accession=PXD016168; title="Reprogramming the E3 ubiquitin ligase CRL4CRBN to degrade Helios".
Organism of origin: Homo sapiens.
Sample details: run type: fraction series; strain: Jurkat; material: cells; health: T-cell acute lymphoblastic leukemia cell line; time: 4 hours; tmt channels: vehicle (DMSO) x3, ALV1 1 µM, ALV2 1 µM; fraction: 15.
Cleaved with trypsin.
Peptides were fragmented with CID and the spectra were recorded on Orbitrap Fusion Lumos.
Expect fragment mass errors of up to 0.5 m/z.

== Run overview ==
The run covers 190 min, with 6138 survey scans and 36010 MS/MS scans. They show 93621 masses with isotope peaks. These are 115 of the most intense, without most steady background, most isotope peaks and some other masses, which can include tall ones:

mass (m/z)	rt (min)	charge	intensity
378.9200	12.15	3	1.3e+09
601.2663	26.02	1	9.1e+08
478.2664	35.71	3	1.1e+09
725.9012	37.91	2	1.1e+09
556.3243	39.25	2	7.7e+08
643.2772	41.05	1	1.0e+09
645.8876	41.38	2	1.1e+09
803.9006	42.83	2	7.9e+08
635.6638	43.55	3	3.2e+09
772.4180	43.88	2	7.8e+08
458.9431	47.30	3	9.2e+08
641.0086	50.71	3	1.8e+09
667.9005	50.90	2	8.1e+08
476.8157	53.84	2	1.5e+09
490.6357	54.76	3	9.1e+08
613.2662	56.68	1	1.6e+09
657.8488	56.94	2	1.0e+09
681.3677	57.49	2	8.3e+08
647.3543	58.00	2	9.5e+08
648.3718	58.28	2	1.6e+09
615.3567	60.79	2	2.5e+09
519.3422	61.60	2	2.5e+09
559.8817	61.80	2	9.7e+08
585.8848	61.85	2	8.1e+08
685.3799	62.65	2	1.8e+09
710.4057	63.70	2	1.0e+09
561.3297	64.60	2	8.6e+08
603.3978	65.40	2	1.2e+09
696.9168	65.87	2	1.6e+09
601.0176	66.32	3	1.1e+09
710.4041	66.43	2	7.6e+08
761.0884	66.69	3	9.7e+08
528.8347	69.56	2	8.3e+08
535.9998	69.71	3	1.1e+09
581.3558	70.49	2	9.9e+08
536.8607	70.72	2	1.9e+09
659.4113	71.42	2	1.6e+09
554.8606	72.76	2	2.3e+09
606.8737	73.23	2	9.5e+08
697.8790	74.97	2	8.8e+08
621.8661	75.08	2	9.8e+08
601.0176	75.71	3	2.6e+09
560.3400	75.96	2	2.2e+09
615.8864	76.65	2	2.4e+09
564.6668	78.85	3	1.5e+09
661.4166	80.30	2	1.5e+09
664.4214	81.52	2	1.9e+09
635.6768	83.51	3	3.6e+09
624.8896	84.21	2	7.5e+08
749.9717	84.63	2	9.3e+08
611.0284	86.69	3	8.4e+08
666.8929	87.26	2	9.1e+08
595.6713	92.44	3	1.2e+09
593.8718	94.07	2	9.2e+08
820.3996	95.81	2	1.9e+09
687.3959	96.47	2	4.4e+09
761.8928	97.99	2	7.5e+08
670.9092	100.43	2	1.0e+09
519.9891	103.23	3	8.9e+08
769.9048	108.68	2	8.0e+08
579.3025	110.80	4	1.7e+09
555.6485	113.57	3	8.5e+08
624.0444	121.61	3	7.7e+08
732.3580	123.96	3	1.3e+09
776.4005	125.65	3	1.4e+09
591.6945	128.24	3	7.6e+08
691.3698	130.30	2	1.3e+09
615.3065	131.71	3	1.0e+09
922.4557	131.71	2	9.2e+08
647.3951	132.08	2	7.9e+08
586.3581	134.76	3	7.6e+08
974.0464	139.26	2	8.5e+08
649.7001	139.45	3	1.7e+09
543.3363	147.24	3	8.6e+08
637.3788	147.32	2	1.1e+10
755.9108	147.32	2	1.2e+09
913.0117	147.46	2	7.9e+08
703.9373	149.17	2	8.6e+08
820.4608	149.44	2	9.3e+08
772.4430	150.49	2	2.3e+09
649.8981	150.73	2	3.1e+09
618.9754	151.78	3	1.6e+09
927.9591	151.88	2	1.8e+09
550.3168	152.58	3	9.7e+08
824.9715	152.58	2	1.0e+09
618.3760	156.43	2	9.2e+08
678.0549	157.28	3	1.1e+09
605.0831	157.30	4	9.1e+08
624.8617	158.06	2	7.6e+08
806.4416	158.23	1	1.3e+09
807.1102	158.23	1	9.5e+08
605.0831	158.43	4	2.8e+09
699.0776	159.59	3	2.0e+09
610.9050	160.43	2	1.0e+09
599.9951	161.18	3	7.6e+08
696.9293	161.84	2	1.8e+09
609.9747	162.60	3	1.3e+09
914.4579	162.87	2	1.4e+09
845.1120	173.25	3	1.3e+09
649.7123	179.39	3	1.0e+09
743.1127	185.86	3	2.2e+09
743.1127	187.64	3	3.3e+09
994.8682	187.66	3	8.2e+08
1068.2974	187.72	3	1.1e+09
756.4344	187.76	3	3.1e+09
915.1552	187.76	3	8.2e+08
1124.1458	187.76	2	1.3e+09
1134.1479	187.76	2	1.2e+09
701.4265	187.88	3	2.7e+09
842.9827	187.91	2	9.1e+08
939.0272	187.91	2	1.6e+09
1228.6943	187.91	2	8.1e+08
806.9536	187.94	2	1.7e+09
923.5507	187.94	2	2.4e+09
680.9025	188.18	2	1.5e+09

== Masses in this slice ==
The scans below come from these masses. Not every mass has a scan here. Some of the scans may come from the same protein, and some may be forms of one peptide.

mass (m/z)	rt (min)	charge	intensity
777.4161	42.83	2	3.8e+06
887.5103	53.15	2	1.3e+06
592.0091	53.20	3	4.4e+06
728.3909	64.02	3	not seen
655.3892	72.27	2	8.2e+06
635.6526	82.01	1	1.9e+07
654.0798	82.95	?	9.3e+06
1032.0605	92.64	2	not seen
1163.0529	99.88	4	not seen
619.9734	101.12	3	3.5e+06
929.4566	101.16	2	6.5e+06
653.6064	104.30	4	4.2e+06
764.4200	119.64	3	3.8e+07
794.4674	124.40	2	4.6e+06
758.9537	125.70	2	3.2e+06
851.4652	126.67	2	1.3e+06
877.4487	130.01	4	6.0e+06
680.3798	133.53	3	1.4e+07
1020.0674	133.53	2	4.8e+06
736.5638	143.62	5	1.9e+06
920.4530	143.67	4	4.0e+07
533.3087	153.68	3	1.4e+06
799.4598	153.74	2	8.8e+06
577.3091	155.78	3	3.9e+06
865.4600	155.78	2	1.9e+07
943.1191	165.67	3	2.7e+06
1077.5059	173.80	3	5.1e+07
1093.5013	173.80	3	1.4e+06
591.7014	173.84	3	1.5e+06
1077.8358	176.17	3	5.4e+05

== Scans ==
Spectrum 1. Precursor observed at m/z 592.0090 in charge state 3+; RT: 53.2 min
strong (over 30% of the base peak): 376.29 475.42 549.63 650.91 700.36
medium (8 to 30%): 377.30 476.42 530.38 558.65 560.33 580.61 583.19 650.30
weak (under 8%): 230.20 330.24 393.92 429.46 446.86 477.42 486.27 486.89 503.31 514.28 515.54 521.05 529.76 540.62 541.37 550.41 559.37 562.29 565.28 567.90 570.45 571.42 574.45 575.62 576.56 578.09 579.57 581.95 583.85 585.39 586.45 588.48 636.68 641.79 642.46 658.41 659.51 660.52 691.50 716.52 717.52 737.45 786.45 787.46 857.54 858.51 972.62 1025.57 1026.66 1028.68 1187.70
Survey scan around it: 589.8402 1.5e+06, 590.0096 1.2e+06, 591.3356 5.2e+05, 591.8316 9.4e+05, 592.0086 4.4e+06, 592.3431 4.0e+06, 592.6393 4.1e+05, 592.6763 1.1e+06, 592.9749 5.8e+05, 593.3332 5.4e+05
Explained peaks: 376.29 y1 +K[TMT6plex], 475.42 y2 +V, 588.48 y3 +I, 659.51 y4 +A, 716.52 y5 +G, 559.37 b3 +[TMT6plex]-EAE, 658.41 b4 +V, 786.45 b5 +Q, 857.54 b6 +A, 429.46 b6^2+, 529.76 b8^2+ +NS, 650.30 b11^2+ +GAI, 700.36 b12^2+ +V, 570.45 y3-18, 571.42 y3-17, 541.37 b3-18, 549.63 b9-18^2+, 558.65 b9^2+ or y9^2+, 377.30 y1 isotope, 476.42 y2 isotope, 660.52 y4 isotope
Ranked matches:
#1 [TMT6plex]-EAEVQANSGAIVK[TMT6plex] (prob. 99%)

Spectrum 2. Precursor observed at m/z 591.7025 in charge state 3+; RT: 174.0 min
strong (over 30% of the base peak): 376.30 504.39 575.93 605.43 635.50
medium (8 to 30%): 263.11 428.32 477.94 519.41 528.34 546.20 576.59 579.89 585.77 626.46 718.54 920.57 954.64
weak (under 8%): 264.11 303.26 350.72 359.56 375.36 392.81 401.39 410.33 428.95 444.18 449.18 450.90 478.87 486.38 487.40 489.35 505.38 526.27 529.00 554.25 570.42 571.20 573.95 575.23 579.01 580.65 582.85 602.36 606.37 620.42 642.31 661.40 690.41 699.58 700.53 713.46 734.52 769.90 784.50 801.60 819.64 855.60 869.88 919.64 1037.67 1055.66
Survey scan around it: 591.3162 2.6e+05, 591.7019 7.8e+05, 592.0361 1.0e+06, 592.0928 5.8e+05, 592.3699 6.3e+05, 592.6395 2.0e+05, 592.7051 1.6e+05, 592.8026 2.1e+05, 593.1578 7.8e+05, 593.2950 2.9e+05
Explained peaks: 376.30 y1 +K[TMT6plex], 504.39 y2 +Q, 605.43 y3 +T, 303.26 y3^2+, 718.54 y4 +L, 819.64 y5 +T, 410.33 y5^2+, 713.46 b5, 784.50 b6 +A, 392.81 b6^2+, 855.60 b7 +A, 428.32 b7^2+, 954.64 b8 +V, 477.94 b8^2+, 1055.66 b9 +T, 528.34 b9^2+, 635.50 b11^2+ +LT, 801.60 y5-18, 1037.67 b9-18, 519.41 b9-18^2+, 575.93 b10-18^2+, 626.46 b11-18^2+, 585.77 precursor-18^3+, 505.38 y2 isotope, 606.37 y3 isotope
Ranked matches:
#1 [TMT6plex]-EAGLLAAVTLTQK[TMT6plex] (prob. 99%)

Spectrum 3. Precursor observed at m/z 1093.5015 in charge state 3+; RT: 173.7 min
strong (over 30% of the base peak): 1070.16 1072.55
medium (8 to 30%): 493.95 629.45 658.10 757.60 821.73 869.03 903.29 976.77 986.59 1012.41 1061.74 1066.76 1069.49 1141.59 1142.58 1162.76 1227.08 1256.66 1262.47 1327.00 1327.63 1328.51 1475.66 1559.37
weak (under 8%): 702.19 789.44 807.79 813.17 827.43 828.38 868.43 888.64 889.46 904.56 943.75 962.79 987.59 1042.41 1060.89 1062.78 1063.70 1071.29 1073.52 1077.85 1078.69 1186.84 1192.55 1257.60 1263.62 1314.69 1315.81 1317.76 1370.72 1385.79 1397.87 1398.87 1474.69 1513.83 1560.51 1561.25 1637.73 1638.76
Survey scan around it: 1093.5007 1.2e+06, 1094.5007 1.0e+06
Explained peaks: 827.43 y6, 1141.59 y9 +ANE, 1256.66 y10 +D, 1327.63 y11 +A, 1474.69 y12 +F, 1637.73 y13 +Y, 629.45 b3 +[TMT6plex]-RQD, 986.59 b6 +LED, 493.95 b6^2+, 1186.84 b8 +SL, 1314.69 b9 +Q, 658.10 b9^2+, 1385.79 b10 +A, 1513.83 b11 +Q, 757.60 b11^2+, 821.73 b12^2+ +Q, 903.29 b13^2+ +Y, 976.77 b14^2+ +F, 1012.41 b15^2+ +A, 1069.49 b16^2+ +D, 1227.08 b19^2+ +ANE, 1262.47 b20^2+ +A, 1327.00 b21^2+ +E, 987.59 b6 isotope, 1142.58 y9 isotope, 1257.60 y10 isotope, 1315.81 b9 isotope, 1328.51 y11 isotope, 1638.76 y13 isotope
Ranked matches:
#1 [TMT6plex]-RQDLEDSLQAQQYFADANEAESW[Dioxidation]M[Oxidation]R (prob. 85%)

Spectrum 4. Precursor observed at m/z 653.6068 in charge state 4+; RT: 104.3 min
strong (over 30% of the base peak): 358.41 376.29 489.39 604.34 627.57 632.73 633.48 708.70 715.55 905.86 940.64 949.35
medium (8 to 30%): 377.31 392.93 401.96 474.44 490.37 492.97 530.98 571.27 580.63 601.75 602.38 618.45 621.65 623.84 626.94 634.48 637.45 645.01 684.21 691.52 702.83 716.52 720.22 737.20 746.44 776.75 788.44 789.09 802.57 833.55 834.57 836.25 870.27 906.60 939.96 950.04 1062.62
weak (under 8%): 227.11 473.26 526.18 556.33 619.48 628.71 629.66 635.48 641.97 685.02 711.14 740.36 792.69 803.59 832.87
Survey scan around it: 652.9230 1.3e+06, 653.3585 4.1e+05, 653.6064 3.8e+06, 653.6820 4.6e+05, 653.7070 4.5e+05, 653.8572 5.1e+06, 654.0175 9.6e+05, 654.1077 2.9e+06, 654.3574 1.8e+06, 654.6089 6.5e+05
Explained peaks: 376.29 y1 +K[TMT6plex], 489.39 y2 +I, 618.45 y3 +E, 715.55 y4 +P, 802.57 y5 +S, 401.96 y5^2+, 776.75 y12^2+, 832.87 y13^2+ +L, 788.44 b12^2+, 526.18 b12^3+, 870.27 b13^2+ +Y, 580.63 b13^3+, 905.86 b14^2+ +A, 604.34 b14^3+, 949.35 b15^2+ +S, 708.70 b17^3+ +PE, 939.96 b15-18^2+, 358.41 y4^2+ or y1-18, 691.52 b10^2+ or b4, 720.22 y11^2+ or b11^2+, 377.31 y1 isotope, 490.37 y2 isotope, 619.48 y3 isotope, 716.52 y4 isotope, 803.59 y5 isotope
Ranked matches:
#1 [TMT6plex]-EQFGQQLLAHGHYASPEIK[TMT6plex] (prob. 99%)

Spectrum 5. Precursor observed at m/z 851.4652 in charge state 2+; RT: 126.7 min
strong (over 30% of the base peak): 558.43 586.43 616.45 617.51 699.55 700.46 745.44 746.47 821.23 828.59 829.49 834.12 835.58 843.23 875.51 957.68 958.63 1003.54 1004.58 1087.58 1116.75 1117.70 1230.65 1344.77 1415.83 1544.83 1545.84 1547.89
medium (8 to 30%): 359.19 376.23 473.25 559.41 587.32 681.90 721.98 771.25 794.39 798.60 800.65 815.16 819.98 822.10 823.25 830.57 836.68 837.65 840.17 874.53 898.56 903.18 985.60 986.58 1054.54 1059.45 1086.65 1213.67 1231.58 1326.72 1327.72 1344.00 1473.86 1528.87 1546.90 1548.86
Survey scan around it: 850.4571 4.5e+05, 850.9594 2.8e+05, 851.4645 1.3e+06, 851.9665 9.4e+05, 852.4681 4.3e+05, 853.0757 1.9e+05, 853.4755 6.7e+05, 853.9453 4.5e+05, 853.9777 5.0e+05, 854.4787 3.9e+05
Explained peaks: 559.41 y5, 616.45 y6 +G, 745.44 y7 +Q[Deamidated], 874.53 y8 +E, 1003.54 y9 +E, 1116.75 y10 +L, 473.25 b2 +[TMT6plex]-EN, 586.43 b3 +L, 699.55 b4 +L, 828.59 b5 +E, 957.68 b6 +E, 1086.65 b7 +Q[Deamidated], 1230.65 b9 +GS, 985.60 y9-18, 1213.67 b9-17, 558.43 a3, 359.19 b1 or y3, 1326.72 b10-17 or y12-17, 617.51 y6 isotope, 958.63 b6 isotope, 1231.58 b9 isotope
Ranked matches:
#1 [TMT6plex]-ENLLEEQ[Deamidated]GSIALR (prob. 99%)

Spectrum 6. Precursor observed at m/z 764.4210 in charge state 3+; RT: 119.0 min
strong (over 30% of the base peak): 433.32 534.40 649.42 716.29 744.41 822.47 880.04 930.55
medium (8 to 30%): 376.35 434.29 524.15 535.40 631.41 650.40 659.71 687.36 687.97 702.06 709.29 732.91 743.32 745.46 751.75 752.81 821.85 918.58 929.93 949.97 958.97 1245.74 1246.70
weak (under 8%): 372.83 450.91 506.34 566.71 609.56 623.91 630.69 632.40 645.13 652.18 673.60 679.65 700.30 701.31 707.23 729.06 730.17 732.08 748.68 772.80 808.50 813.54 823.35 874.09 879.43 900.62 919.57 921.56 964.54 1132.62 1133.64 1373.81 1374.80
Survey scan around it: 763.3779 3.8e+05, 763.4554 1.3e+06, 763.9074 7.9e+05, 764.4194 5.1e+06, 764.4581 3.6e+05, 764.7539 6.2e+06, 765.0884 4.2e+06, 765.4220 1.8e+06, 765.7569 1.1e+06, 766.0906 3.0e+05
Explained peaks: 376.35 y1 +K[TMT6plex], 433.32 y2 +G, 534.40 y3 +T, 649.42 y4 +D, 918.58 y7 +GVL, 524.15 y8^2+ +Q, 729.06 y12^2+, 964.54 b9, 1132.62 b11 +PA, 1245.74 b12 +I, 1373.81 b13 +Q, 687.36 b13^2+, 716.29 b14^2+ +G, 821.85 b16^2+ +VL, 879.43 b17^2+ +D, 929.93 b18^2+ +T, 958.97 b19^2+ +G, 631.41 y4-18, 900.62 y7-18, 949.97 b19-17^2+ or b19-18^2+, 434.29 y2 isotope, 535.40 y3 isotope, 650.40 y4 isotope, 919.57 y7 isotope
Ranked matches:
#1 LEAELAAHEPAIQGVLDTGK[TMT6plex] (prob. 99%)

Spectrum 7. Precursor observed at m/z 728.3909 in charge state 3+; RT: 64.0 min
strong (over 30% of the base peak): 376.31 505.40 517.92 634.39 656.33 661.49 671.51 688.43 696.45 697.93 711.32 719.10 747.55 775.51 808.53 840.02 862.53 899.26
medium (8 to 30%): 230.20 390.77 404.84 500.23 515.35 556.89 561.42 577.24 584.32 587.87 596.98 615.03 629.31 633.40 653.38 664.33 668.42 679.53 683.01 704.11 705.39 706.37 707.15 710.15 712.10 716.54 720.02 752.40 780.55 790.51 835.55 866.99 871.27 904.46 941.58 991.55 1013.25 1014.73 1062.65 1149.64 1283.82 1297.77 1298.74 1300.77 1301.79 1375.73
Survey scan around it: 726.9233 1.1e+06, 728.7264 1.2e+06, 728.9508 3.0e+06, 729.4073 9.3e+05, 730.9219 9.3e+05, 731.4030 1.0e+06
Explained peaks: 376.31 y1 +K[TMT6plex], 505.40 y2 +E, 634.39 y3 +Q[Deamidated], 747.55 y4 +L, 862.53 y5 +D, 991.55 y6 +E, 1062.65 y7 +A, 1149.64 y8 +S, 1375.73 y10 +PE, 688.43 y10^2+, 584.32 b3 +[TMT6plex]-LIQ, 671.51 b4 +S, 808.53 b5 +H, 404.84 b5^2+, 517.92 b7^2+ +PE, 561.42 b8^2+ +S, 596.98 b9^2+ +A, 661.49 b10^2+ +E, 719.10 b11^2+ +D, 775.51 b12^2+ +L, 840.02 b13^2+ +Q[Deamidated], 904.46 b14^2+ +E, 679.53 y10-18^2+, 790.51 b5-18, 587.87 b9-18^2+, 710.15 b11-18^2+, 780.55 a5
Ranked matches:
#1 [TMT6plex]-LIQSHPESAEDLQ[Deamidated]EK[TMT6plex] (prob. 98%)

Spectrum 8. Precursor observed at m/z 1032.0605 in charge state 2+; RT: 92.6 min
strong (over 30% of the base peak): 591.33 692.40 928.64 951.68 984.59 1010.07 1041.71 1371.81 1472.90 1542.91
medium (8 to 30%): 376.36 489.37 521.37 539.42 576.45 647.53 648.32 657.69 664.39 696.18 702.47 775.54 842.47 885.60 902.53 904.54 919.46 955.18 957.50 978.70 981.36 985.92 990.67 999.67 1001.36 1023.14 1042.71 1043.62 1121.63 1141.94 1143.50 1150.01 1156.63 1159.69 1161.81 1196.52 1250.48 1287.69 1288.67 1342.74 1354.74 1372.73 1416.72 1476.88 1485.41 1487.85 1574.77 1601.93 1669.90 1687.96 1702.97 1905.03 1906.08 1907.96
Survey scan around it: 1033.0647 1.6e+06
Explained peaks: 376.36 y1 +K[TMT6plex], 489.37 y2 +I, 576.45 y3 +S, 647.53 y4 +A, 775.54 y5 +Q, 904.54 y6 +E, 1161.81 y8 +QE, 1371.81 y10 +PI, 1472.90 y11 +T, 1601.93 y12 +E, 1702.97 y13 +T, 591.33 b3 +[TMT6plex]-MTE, 692.40 b4 +T, 902.53 b6 +PI, 1159.69 b8 +QE, 1288.67 b9 +E, 1416.72 b10 +Q, 1487.85 b11 +A, 1574.77 b12 +S, 1687.96 b13 +I, 1354.74 y10-17, 1669.90 b13-18, 664.39 a4, 1023.14 precursor-18^2+, 1372.73 y10 isotope
Ranked matches:
#1 [TMT6plex]-MTETPIQEEQASIK[TMT6plex] (prob. 99%)

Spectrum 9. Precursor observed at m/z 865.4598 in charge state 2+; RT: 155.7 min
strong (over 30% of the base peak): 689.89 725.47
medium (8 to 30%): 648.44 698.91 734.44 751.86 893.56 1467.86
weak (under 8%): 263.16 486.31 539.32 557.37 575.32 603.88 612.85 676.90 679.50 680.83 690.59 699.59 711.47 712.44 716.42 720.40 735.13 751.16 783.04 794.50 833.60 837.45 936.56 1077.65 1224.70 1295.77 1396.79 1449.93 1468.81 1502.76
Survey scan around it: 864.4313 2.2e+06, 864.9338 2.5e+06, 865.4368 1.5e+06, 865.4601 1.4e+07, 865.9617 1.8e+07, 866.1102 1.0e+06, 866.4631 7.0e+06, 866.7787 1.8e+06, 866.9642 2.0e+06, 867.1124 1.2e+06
Explained peaks: 263.16 y2 +PF, 837.45 y8, 679.50 b4, 794.50 b5 +D, 893.56 b6 +V, 1077.65 b8 +PS, 1224.70 b9 +F, 612.85 b9^2+, 1295.77 b10 +A, 648.44 b10^2+, 1396.79 b11 +T, 698.91 b11^2+, 1467.86 b12 +A, 734.44 b12^2+, 783.04 b13^2+ +P, 603.88 b9-18^2+, 689.89 b11-18^2+, 725.47 b12-18^2+, 1468.81 b12 isotope
Ranked matches:
#1 [TMT6plex]-IQHADVPSFATAPF (prob. 99%)

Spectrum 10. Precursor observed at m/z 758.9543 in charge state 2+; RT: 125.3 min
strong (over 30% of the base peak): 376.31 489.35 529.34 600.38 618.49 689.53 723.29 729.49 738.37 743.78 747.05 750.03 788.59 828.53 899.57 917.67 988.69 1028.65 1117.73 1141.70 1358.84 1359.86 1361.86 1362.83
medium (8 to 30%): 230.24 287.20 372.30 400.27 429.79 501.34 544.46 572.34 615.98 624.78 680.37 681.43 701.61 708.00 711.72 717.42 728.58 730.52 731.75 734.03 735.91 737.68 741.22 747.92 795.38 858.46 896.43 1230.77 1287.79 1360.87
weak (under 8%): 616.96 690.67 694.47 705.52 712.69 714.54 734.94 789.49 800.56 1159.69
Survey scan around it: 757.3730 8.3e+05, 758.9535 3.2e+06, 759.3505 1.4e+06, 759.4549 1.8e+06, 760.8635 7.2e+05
Explained peaks: 376.31 y1 +K[TMT6plex], 489.35 y2 +L, 618.49 y3 +E, 689.53 y4 +A, 788.59 y5 +V, 917.67 y6 +E, 988.69 y7 +A, 1117.73 y8 +E, 1230.77 y9 +L, 615.98 y9^2+, 287.20 b1 +[TMT6plex]-G, 400.27 b2 +L, 529.34 b3 +E, 600.38 b4 +A, 729.49 b5 +E, 828.53 b6 +V, 899.57 b7 +A, 1028.65 b8 +E, 1141.70 b9 +L, 372.30 a2, 501.34 a3, 572.34 a4, 800.56 a6, 750.03 precursor-18^2+, 690.67 y4 isotope, 730.52 b5 isotope, 789.49 y5 isotope
Ranked matches:
#1 [TMT6plex]-GLEAEVAELK[TMT6plex] (prob. 99%)

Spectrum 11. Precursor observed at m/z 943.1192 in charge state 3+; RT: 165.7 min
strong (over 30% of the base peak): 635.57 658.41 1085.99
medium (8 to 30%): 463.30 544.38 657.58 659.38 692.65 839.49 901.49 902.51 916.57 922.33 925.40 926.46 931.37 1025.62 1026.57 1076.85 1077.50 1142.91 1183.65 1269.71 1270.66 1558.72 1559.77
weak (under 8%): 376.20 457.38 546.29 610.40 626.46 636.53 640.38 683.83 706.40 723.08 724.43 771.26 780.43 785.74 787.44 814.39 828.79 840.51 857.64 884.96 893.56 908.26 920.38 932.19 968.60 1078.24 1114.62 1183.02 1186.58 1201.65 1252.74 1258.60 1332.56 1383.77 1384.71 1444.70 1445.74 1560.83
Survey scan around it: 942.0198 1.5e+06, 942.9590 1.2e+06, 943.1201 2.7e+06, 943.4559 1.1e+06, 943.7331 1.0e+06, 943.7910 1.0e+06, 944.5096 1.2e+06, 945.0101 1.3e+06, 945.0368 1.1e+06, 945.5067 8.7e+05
Explained peaks: 376.20 y1 +K[TMT6plex], 463.30 y2 +S, 610.40 y3 +F, 724.43 y4 +N, 839.49 y5 +D, 968.60 y6 +E, 1025.62 y7 +G, 1269.71 y9 +PF, 635.57 y9^2+, 1383.77 y10 +N, 692.65 y10^2+, 814.39 y12^2+ +GW, 857.64 y13^2+ +S, 931.37 y14^2+ +M[Oxidation], 1142.91 y18^2+, 457.38 b2 +[TMT6plex]-NI, 544.38 b3 +S, 658.41 b4 +N, 1114.62 b8, 1201.65 b9 +S, 1258.60 b10 +G, 1444.70 b11 +W, 723.08 b11^2+, 1558.72 b12 +N, 1183.02 b19^2+, 706.40 y4-18, 1252.74 y9-17, 640.38 b4-18, 659.38 b4 isotope, 840.51 y5 isotope, 1026.57 y7 isotope, 1270.66 y9 isotope, 1384.71 y10 isotope, 1445.74 b11 isotope
Ranked matches:
#1 [TMT6plex]-NISNPPDM[Oxidation]SGWNPFGEDNFSK[TMT6plex] (prob. 99%)

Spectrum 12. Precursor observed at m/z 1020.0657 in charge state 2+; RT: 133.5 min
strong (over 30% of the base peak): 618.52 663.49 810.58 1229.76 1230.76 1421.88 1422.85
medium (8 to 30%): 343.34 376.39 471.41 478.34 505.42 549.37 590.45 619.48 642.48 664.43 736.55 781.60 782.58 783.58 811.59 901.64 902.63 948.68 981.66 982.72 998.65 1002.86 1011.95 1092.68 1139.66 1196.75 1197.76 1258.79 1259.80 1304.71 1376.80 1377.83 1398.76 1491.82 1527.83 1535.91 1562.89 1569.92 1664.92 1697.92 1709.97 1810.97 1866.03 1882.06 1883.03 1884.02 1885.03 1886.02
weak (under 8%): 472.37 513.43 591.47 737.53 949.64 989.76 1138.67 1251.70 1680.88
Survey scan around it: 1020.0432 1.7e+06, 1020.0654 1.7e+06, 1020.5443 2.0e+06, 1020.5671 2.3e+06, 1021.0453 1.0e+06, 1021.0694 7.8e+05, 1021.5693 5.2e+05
Explained peaks: 376.39 y1 +K[TMT6plex], 505.42 y2 +E, 781.60 y4 +YI, 981.66 y6 +AE, 1196.75 y8 +SQ, 1421.88 y10 +PQ, 343.34 b1 +[TMT6plex]-L, 471.41 b2 +Q, 1258.79 b9, 1092.68 y7-17, 590.45 a3, 1230.76 a9, 618.52 y3 or b3, 472.37 b2 isotope
Ranked matches:
#1 [TMT6plex]-LQFPQSQAEYIEK[TMT6plex] (prob. 99%)

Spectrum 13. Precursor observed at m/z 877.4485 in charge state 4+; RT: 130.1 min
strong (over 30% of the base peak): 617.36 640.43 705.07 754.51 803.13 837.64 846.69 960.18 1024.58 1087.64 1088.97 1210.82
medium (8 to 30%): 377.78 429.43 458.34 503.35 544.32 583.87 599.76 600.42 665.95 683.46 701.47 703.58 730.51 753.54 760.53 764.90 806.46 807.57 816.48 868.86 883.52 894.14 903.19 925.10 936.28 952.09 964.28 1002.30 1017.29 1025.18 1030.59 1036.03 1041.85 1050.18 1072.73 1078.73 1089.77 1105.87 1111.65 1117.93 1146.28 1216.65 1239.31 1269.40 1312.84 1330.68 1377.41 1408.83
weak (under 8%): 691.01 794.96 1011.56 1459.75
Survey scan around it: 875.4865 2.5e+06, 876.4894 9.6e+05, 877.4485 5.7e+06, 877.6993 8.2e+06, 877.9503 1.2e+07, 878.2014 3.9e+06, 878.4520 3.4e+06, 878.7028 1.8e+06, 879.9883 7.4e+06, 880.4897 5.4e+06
Explained peaks: 503.35 y4, 617.36 y5 +N, 754.51 y6 +H, 377.78 y6^2+, 883.52 y7 +E, 1030.59 y8 +F, 1087.64 y9 +G, 544.32 y9^2+, 1216.65 y10 +E, 1330.68 y11 +N, 665.95 y11^2+, 1459.75 y12 +E, 730.51 y12^2+, 794.96 y13^2+ +E, 952.09 y16^2+ +SIN, 1050.18 y18^2+ +PV, 1269.40 y22^2+, 458.34 b2 +[TMT6plex]-LD, 701.47 b4 +QD, 429.43 b5^2+ +R, 583.87 b8^2+ +LPV, 640.43 b9^2+ +I, 1408.83 b10 +E, 705.07 b10^2+, 753.54 b11^2+ +P, 803.13 b12^2+ +V, 903.19 b14^2+ +SI, 960.18 b15^2+ +N, 1024.58 b16^2+ +E, 1088.97 b17^2+ +E, 1146.28 b18^2+ +N, 1210.82 b19^2+ +E, 1239.31 b20^2+ +G, 1312.84 b21^2+ +F, 1377.41 b22^2+ +E, 1036.03 b25^3+ +HNT, 1078.73 b26^3+ +Q, 683.46 b4-18, 894.14 b14-18^2+, 846.69 b13^2+ or y22^3+
Ranked matches:
#1 [TMT6plex]-LDQDRLPVIEPVSINEENEGFEHNTQVR (prob. 99%)

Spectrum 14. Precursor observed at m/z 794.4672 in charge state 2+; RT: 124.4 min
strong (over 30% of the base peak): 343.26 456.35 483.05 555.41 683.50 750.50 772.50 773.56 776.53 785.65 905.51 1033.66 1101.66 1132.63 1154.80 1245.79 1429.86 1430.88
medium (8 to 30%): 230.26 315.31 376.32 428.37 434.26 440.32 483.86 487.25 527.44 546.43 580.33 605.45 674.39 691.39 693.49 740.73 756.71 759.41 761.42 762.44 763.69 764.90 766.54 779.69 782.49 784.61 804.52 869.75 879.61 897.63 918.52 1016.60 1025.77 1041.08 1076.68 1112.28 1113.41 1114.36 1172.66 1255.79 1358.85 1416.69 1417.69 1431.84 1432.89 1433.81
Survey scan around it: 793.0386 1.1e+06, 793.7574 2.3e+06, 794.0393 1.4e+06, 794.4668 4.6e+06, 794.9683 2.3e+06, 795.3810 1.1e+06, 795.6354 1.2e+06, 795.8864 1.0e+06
Explained peaks: 434.26 y4, 691.39 y6 +QE, 804.52 y7 +I, 905.51 y8 +T, 1033.66 y9 +Q, 1132.63 y10 +V, 1245.79 y11 +L, 343.26 b1 +[TMT6plex]-L, 456.35 b2 +L, 555.41 b3 +V, 683.50 b4 +Q, 784.61 b5 +T, 897.63 b6 +I, 1025.77 b7 +Q, 1154.80 b8 +E, 1255.79 b9 +T, 674.39 y6-17, 766.54 b5-18, 879.61 b6-18, 315.31 a1, 428.37 a2, 527.44 a3, 785.65 precursor-18^2+
Ranked matches:
#1 [TMT6plex]-LLVQTIQETTGR (prob. 99%)

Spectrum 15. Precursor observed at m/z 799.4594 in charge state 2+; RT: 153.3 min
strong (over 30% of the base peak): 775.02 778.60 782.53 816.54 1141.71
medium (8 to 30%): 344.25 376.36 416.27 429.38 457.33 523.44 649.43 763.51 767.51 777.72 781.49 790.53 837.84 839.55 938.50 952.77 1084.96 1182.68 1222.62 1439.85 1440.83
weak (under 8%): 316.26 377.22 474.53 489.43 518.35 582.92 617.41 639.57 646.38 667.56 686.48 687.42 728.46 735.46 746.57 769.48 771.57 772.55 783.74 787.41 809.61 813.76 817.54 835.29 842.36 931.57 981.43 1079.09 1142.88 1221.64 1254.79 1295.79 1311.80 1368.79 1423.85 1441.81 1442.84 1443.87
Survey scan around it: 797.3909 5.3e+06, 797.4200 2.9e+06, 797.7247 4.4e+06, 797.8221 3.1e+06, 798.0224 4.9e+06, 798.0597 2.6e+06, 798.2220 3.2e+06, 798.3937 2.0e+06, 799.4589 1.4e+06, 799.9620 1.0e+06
Explained peaks: 416.27 y4, 646.38 y6 +TE, 816.54 y8 +GI, 931.57 y9 +D, 1141.71 y11 +PL, 1254.79 y12 +L, 1311.80 y13 +G, 344.25 b2 +[TMT6plex]-GG, 457.33 b3 +L, 667.56 b5 +PL, 782.53 b6 +D, 839.55 b7 +G, 952.77 b8 +I, 1182.68 b10 +TE, 1295.79 b11 +L, 1423.85 b13 +AG, 649.43 b5-18, 316.26 a2, 429.38 a3, 639.57 a5, 790.53 precursor-18^2+, 817.54 y8 isotope, 1142.88 y11 isotope
Ranked matches:
#1 [TMT6plex]-GGLPLDGITELAGR (prob. 99%)

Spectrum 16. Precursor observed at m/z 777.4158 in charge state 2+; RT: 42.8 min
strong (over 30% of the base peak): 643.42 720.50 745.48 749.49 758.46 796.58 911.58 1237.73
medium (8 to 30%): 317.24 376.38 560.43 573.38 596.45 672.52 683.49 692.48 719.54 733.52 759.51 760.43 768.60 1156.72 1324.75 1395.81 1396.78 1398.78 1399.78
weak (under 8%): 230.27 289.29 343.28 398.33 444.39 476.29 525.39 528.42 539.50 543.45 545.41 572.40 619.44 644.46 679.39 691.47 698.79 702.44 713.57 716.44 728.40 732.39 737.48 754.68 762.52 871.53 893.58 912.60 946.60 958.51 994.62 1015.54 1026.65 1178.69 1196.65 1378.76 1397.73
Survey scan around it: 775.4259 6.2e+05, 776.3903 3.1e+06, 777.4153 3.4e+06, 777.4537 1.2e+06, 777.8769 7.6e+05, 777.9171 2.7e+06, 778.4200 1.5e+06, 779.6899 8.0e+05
Explained peaks: 376.38 y1 +K[TMT6plex], 539.50 y2 +Y, 596.45 y3 +G, 683.49 y4 +S, 796.58 y5 +I, 911.58 y6 +D, 1026.65 y7 +D, 1237.73 y9 +PN, 619.44 y9^2+, 317.24 b1 +[TMT6plex]-S, 528.42 b3 +PN, 643.42 b4 +D, 758.46 b5 +D, 871.53 b6 +I, 958.51 b7 +S, 1015.54 b8 +G, 1178.69 b9 +Y, 893.58 y6-18, 289.29 a1, 768.60 precursor-18^2+, 644.46 b4 isotope, 759.51 b5 isotope, 912.60 y6 isotope
Ranked matches:
#1 [TMT6plex]-SPNDDISGYK[TMT6plex] (prob. 99%)

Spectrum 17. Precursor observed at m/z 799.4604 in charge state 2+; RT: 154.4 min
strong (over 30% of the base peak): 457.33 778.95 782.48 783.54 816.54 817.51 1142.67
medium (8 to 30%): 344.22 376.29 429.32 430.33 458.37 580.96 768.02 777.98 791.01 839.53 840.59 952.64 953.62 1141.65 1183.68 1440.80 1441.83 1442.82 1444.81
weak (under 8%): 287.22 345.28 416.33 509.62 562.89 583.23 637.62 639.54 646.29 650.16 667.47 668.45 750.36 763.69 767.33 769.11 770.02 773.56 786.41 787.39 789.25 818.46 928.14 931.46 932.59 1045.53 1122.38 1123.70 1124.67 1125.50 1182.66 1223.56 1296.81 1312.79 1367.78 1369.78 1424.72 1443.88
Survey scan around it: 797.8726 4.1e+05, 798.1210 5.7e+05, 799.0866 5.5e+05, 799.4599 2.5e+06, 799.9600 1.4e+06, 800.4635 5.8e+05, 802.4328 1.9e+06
The same precursor as scan 15. The peaks in common include scan 15's b7, b8, b10, y4, y6, y8, y9 and y11.
Explained peaks: 416.33 y4, 646.29 y6 +TE, 816.54 y8 +GI, 931.46 y9 +D, 1141.65 y11 +PL, 287.22 b1 +[TMT6plex]-G, 344.22 b2 +G, 457.33 b3 +L, 667.47 b5 +PL, 782.48 b6 +D, 839.53 b7 +G, 952.64 b8 +I, 1182.66 b10 +TE, 1123.70 y11-18, 1124.67 y11-17, 429.32 a3, 639.54 a5, 1125.50 y11-17 isotope
Ranked matches:
#1 [TMT6plex]-GGLPLDGITELAGR (prob. 99%)

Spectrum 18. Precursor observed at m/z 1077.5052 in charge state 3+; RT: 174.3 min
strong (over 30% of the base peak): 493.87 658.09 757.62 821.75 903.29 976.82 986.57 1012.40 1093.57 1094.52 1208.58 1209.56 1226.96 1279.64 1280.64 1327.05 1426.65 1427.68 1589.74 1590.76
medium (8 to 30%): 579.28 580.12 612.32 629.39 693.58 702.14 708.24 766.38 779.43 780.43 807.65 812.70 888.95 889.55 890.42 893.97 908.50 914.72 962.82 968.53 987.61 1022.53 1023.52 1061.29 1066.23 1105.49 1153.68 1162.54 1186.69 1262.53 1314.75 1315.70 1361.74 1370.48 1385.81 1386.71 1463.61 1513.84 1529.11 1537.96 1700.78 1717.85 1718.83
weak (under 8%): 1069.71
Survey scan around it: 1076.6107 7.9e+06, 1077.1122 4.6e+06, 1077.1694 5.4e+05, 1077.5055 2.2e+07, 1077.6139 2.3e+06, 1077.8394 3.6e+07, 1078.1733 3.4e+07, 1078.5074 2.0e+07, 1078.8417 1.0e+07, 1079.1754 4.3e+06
Relative to scan 3, this peptide measures about 47.99 Da lighter. Shared peaks include scan 3's b11^2+, b12^2+, b13^2+, b14^2+, b15^2+, b16^2+, b19^2+ and b21^2+. Moved by the same mass: that scan's y6 to 779.43, y9 to 1093.57, y10 to 1208.58, y11 to 1279.64, y12 to 1426.65.
Explained peaks: 579.28 y4, 708.24 y5 +E, 779.43 y6 +A, 908.50 y7 +E, 1022.53 y8 +N, 1093.57 y9 +A, 1208.58 y10 +D, 1279.64 y11 +A, 1426.65 y12 +F, 1589.74 y13 +Y, 1717.85 y14 +Q, 629.39 b3 +[TMT6plex]-RQD, 986.57 b6 +LED, 493.87 b6^2+, 1186.69 b8 +SL, 1314.75 b9 +Q, 658.09 b9^2+, 1385.81 b10 +A, 693.58 b10^2+, 1513.84 b11 +Q, 757.62 b11^2+, 821.75 b12^2+ +Q, 903.29 b13^2+ +Y, 976.82 b14^2+ +F, 1012.40 b15^2+ +A, 1069.71 b16^2+ +D, 1105.49 b17^2+ +A, 1162.54 b18^2+ +N, 1226.96 b19^2+ +E, 1327.05 b21^2+ +AE, 1370.48 b22^2+ +S, 1463.61 b23^2+ +W, 1529.11 b24^2+ +M, 1700.78 y14-17, 612.32 b3-17, 968.53 b6-18, 812.70 b12-18^2+, 893.97 b13-18^2+, 1262.53 y11-17 or b20^2+, 580.12 y4 isotope, 780.43 y6 isotope, 987.61 b6 isotope, 1023.52 y8 isotope, 1094.52 y9 isotope, 1209.56 y10 isotope, 1280.64 y11 isotope, 1315.70 b9 isotope, 1386.71 b10 isotope, 1427.68 y12 isotope, 1590.76 y13 isotope
Ranked matches:
#1 [TMT6plex]-RQDLEDSLQAQQYFADANEAESWMR (prob. 99%)

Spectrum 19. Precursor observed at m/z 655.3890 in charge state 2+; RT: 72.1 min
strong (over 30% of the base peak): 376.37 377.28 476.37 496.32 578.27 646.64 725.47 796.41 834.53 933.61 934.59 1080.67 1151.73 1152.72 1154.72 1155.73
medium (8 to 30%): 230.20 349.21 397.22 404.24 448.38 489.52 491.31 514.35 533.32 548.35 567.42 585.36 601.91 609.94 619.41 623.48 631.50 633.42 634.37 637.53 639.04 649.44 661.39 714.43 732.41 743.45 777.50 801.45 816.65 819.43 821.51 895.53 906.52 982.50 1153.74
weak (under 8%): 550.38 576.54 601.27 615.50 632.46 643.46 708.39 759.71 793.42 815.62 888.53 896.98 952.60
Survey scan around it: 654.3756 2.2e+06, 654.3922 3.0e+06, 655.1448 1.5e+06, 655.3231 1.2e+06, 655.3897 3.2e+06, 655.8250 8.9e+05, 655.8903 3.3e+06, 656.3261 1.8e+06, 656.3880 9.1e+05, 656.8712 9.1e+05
Explained peaks: 376.37 y1 +K[TMT6plex], 489.52 y2 +I, 649.44 y3 +C[Carbamidomethyl], 777.50 y4 +Q, 834.53 y5 +G, 933.61 y6 +V, 377.28 b1 +[TMT6plex]-F, 476.37 b2 +V, 533.32 b3 +G, 661.39 b4 +Q, 821.51 b5 +C[Carbamidomethyl], 631.50 y3-18, 643.46 b4-18, 349.21 a1, 448.38 a2, 633.42 a4, 793.42 a5, 906.52 a6, 646.64 precursor-18^2+
Ranked matches:
#1 [TMT6plex]-FVGQC[Carbamidomethyl]IK[TMT6plex] (prob. 99%)

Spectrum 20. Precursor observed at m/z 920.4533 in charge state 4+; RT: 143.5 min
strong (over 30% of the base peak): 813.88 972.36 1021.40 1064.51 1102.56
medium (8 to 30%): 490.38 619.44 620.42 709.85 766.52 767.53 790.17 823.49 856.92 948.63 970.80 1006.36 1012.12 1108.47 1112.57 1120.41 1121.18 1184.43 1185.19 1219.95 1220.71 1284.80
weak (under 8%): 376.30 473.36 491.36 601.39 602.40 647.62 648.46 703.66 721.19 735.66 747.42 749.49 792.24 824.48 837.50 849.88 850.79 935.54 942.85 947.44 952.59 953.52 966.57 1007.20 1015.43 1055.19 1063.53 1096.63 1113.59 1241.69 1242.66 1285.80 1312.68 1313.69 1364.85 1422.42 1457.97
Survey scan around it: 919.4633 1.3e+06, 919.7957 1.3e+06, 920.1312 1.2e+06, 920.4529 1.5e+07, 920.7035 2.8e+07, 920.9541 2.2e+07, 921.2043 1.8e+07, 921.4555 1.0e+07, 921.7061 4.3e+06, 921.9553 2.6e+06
Explained peaks: 376.30 y1 +K[TMT6plex], 490.38 y2 +N, 619.44 y3 +E, 766.52 y4 +F, 837.50 y5 +A, 952.59 y6 +D, 1112.57 y7 +C[Carbamidomethyl], 1241.69 y8 +E, 1312.68 y9 +A, 823.49 b5, 970.80 b16^2+, 1006.36 b17^2+ +A, 1063.53 b18^2+ +D, 1120.41 b19^2+ +L, 1184.43 b20^2+ +Q, 790.17 b20^3+, 1219.95 b21^2+ +A, 813.88 b21^3+, 473.36 y2-17, 601.39 y3-18, 602.40 y3-17, 749.49 y4-17, 491.36 y2 isotope, 620.42 y3 isotope, 767.53 y4 isotope, 824.48 b5 isotope, 1113.59 y7 isotope, 1242.66 y8 isotope
Ranked matches:
#1 [TMT6plex]-HIDIDPNNAHILDGNAADLQAEC[Carbamidomethyl]DAFENK[TMT6plex] (prob. 99%)

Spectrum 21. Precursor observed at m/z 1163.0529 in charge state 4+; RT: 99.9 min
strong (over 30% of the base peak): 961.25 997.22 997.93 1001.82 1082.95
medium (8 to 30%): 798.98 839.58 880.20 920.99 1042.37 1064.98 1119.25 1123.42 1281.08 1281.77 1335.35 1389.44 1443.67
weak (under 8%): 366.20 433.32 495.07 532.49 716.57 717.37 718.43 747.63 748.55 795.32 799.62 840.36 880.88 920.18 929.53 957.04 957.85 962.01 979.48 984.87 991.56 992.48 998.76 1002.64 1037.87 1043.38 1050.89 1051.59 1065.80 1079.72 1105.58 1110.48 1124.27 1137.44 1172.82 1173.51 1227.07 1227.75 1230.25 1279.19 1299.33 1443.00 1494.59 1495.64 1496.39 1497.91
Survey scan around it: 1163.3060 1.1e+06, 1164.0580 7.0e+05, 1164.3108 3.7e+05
Explained peaks: none made
Ranked matches: unassigned

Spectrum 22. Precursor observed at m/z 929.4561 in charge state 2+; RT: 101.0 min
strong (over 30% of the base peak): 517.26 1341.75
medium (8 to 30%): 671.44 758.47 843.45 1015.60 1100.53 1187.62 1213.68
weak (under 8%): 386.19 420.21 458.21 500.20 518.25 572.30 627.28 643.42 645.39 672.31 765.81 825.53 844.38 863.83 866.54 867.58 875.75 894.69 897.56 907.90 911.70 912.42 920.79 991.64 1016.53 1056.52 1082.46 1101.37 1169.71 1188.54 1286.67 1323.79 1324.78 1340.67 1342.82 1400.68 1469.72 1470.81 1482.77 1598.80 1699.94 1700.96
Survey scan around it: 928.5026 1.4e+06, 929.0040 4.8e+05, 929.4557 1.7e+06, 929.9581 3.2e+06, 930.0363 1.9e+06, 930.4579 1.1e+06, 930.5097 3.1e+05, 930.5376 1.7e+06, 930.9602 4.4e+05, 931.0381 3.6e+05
Explained peaks: 420.21 y3 +C[Carbamidomethyl]QL, 517.26 y4 +P, 645.39 y5 +Q, 843.45 y7 +PT, 1100.53 y9 +PC[Carbamidomethyl], 1187.62 y10 +S, 1400.68 y12 +NV, 572.30 b3 +[TMT6plex]-EVN, 671.44 b4 +V, 758.47 b5 +S, 1015.60 b7 +PC[Carbamidomethyl], 1213.68 b9 +PT, 1341.75 b10 +Q, 1598.80 b12 +PC[Carbamidomethyl], 1323.79 b10-18, 920.79 precursor-18^2+, 518.25 y4 isotope, 672.31 b4 isotope, 844.38 y7 isotope, 1016.53 b7 isotope, 1101.37 y9 isotope, 1188.54 y10 isotope, 1342.82 b10 isotope
Ranked matches:
#1 [TMT6plex]-EVNVSPC[Carbamidomethyl]PTQPC[Carbamidomethyl]QL (prob. 99%)

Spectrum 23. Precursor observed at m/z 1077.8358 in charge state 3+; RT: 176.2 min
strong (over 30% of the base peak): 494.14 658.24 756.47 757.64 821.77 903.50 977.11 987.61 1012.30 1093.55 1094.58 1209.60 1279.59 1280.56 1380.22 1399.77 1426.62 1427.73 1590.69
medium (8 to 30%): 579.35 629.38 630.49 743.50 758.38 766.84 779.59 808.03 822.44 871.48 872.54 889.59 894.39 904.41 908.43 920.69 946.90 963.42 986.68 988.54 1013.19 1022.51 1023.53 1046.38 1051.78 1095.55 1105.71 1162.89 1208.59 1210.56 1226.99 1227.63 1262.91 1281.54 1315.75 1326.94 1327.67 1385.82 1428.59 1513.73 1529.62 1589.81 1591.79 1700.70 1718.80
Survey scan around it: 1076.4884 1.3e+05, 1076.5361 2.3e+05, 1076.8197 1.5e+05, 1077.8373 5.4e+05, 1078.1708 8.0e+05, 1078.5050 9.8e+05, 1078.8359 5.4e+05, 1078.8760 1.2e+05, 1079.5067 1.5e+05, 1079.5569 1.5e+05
Explained peaks: 579.35 y4, 908.43 y7 +EAE, 1022.51 y8 +N, 1093.55 y9 +A, 1208.59 y10 +D, 1279.59 y11 +A, 1426.62 y12 +F, 1589.81 y13 +Y, 743.50 b4, 987.61 b6 +ED, 1315.75 b9 +SLQ, 821.77 b12^2+ +AQQ, 903.50 b13^2+ +Y, 977.11 b14^2+ +F, 1012.30 b15^2+ +A, 1105.71 b17^2+ +DA, 1162.89 b18^2+ +N, 1226.99 b19^2+ +E, 1262.91 b20^2+ +A, 1529.62 b24^2+, 988.54 b6 isotope, 1280.56 y11 isotope, 1427.73 y12 isotope
Ranked matches:
#1 [TMT6plex]-RQ[Deamidated]DLEDSLQAQQYFADANEAESWMR (prob. 45%)
#2 [TMT6plex]-RQDLEDSLQAQQ[Deamidated]YFADANEAESWMR (prob. 20%)
#3 [TMT6plex]-RQDLEDSLQ[Deamidated]AQQYFADANEAESWMR (prob. 20%)
#4 [TMT6plex]-R[Deamidated]QDLEDSLQAQQYFADANEAESWMR (prob. 5%)
Localization is not certain.

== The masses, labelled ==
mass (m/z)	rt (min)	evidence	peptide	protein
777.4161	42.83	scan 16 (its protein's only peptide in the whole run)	[TMT6plex]-SPNDDISGYK[TMT6plex]	KAT2B (rests on one peptide)
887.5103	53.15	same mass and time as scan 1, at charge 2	[TMT6plex]-EAEVQANSGAIVK[TMT6plex]	SPTAN1
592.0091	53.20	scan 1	[TMT6plex]-EAEVQANSGAIVK[TMT6plex]	SPTAN1
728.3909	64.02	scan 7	[TMT6plex]-LIQSHPESAEDLQ[Deamidated]EK[TMT6plex]	SPTAN1
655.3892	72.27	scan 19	[TMT6plex]-FVGQC[Carbamidomethyl]IK[TMT6plex]	ZNHIT6
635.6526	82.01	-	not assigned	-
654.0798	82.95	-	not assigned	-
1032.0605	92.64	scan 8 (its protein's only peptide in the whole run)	[TMT6plex]-MTETPIQEEQASIK[TMT6plex]	RANBP10 (rests on one peptide)
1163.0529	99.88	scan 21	not assigned	-
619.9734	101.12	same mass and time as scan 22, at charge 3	[TMT6plex]-EVNVSPC[Carbamidomethyl]PTQPC[Carbamidomethyl]QL	NPC2
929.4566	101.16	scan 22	[TMT6plex]-EVNVSPC[Carbamidomethyl]PTQPC[Carbamidomethyl]QL	NPC2
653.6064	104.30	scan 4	[TMT6plex]-EQFGQQLLAHGHYASPEIK[TMT6plex]	SPTAN1
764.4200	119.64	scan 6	LEAELAAHEPAIQGVLDTGK[TMT6plex]	SPTAN1
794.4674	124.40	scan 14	[TMT6plex]-LLVQTIQETTGR	WDR81
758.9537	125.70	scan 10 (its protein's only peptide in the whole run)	[TMT6plex]-GLEAEVAELK[TMT6plex]	CEP83 (rests on one peptide)
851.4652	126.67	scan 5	[TMT6plex]-ENLLEEQ[Deamidated]GSIALR	SPTAN1
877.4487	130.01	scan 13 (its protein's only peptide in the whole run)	[TMT6plex]-LDQDRLPVIEPVSINEENEGFEHNTQVR	NSMCE4A (rests on one peptide)
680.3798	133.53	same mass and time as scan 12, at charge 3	[TMT6plex]-LQFPQSQAEYIEK[TMT6plex]	ZNHIT6
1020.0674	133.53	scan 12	[TMT6plex]-LQFPQSQAEYIEK[TMT6plex]	ZNHIT6
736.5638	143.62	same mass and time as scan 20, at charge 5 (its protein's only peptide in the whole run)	[TMT6plex]-HIDIDPNNAHILDGNAADLQAEC[Carbamidomethyl]DAFENK[TMT6plex]	GNPDA2 (rests on one peptide)
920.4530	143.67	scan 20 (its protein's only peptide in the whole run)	[TMT6plex]-HIDIDPNNAHILDGNAADLQAEC[Carbamidomethyl]DAFENK[TMT6plex]	GNPDA2 (rests on one peptide)
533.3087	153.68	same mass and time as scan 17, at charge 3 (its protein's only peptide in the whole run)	[TMT6plex]-GGLPLDGITELAGR	XRCC3 (rests on one peptide)
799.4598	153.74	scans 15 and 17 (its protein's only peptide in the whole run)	[TMT6plex]-GGLPLDGITELAGR	XRCC3 (rests on one peptide)
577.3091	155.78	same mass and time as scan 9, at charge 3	[TMT6plex]-IQHADVPSFATAPF	TTLL12
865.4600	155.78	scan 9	[TMT6plex]-IQHADVPSFATAPF	TTLL12
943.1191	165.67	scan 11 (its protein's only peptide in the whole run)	[TMT6plex]-NISNPPDM[Oxidation]SGWNPFGEDNFSK[TMT6plex]	BMP2K (rests on one peptide)
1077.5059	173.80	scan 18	[TMT6plex]-RQDLEDSLQAQQYFADANEAESWMR	SPTAN1
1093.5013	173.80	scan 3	[TMT6plex]-RQDLEDSLQAQQYFADANEAESW[Dioxidation]M[Oxidation]R	SPTAN1
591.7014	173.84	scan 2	[TMT6plex]-EAGLLAAVTLTQK[TMT6plex]	WDR81
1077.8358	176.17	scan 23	[TMT6plex]-RQ[Deamidated]DLEDSLQAQQYFADANEAESWMR (site uncertain)	SPTAN1

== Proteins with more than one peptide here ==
- Scans 1, 3, 4, 5, 6, 7, 18 and 23: 6 peptides of Spectrin alpha chain, non-erythrocytic 1 (SPTAN1, Q13813). These scans cover residues 89-101, 883-907, 1033-1045, 1299-1313, 1399-1417 and 1809-1828 of its 2472 residues.
- Scans 2 and 14: 2 peptides of WD repeat-containing protein 81 (WDR81, Q562E7). These scans cover residues 608-619 and 1339-1351 of its 1941 residues.
- Scans 12 and 19: 2 peptides of Box C/D snoRNA protein 1 (ZNHIT6, Q9NWK9). These scans cover residues 167-173 and 350-362 of its 470 residues.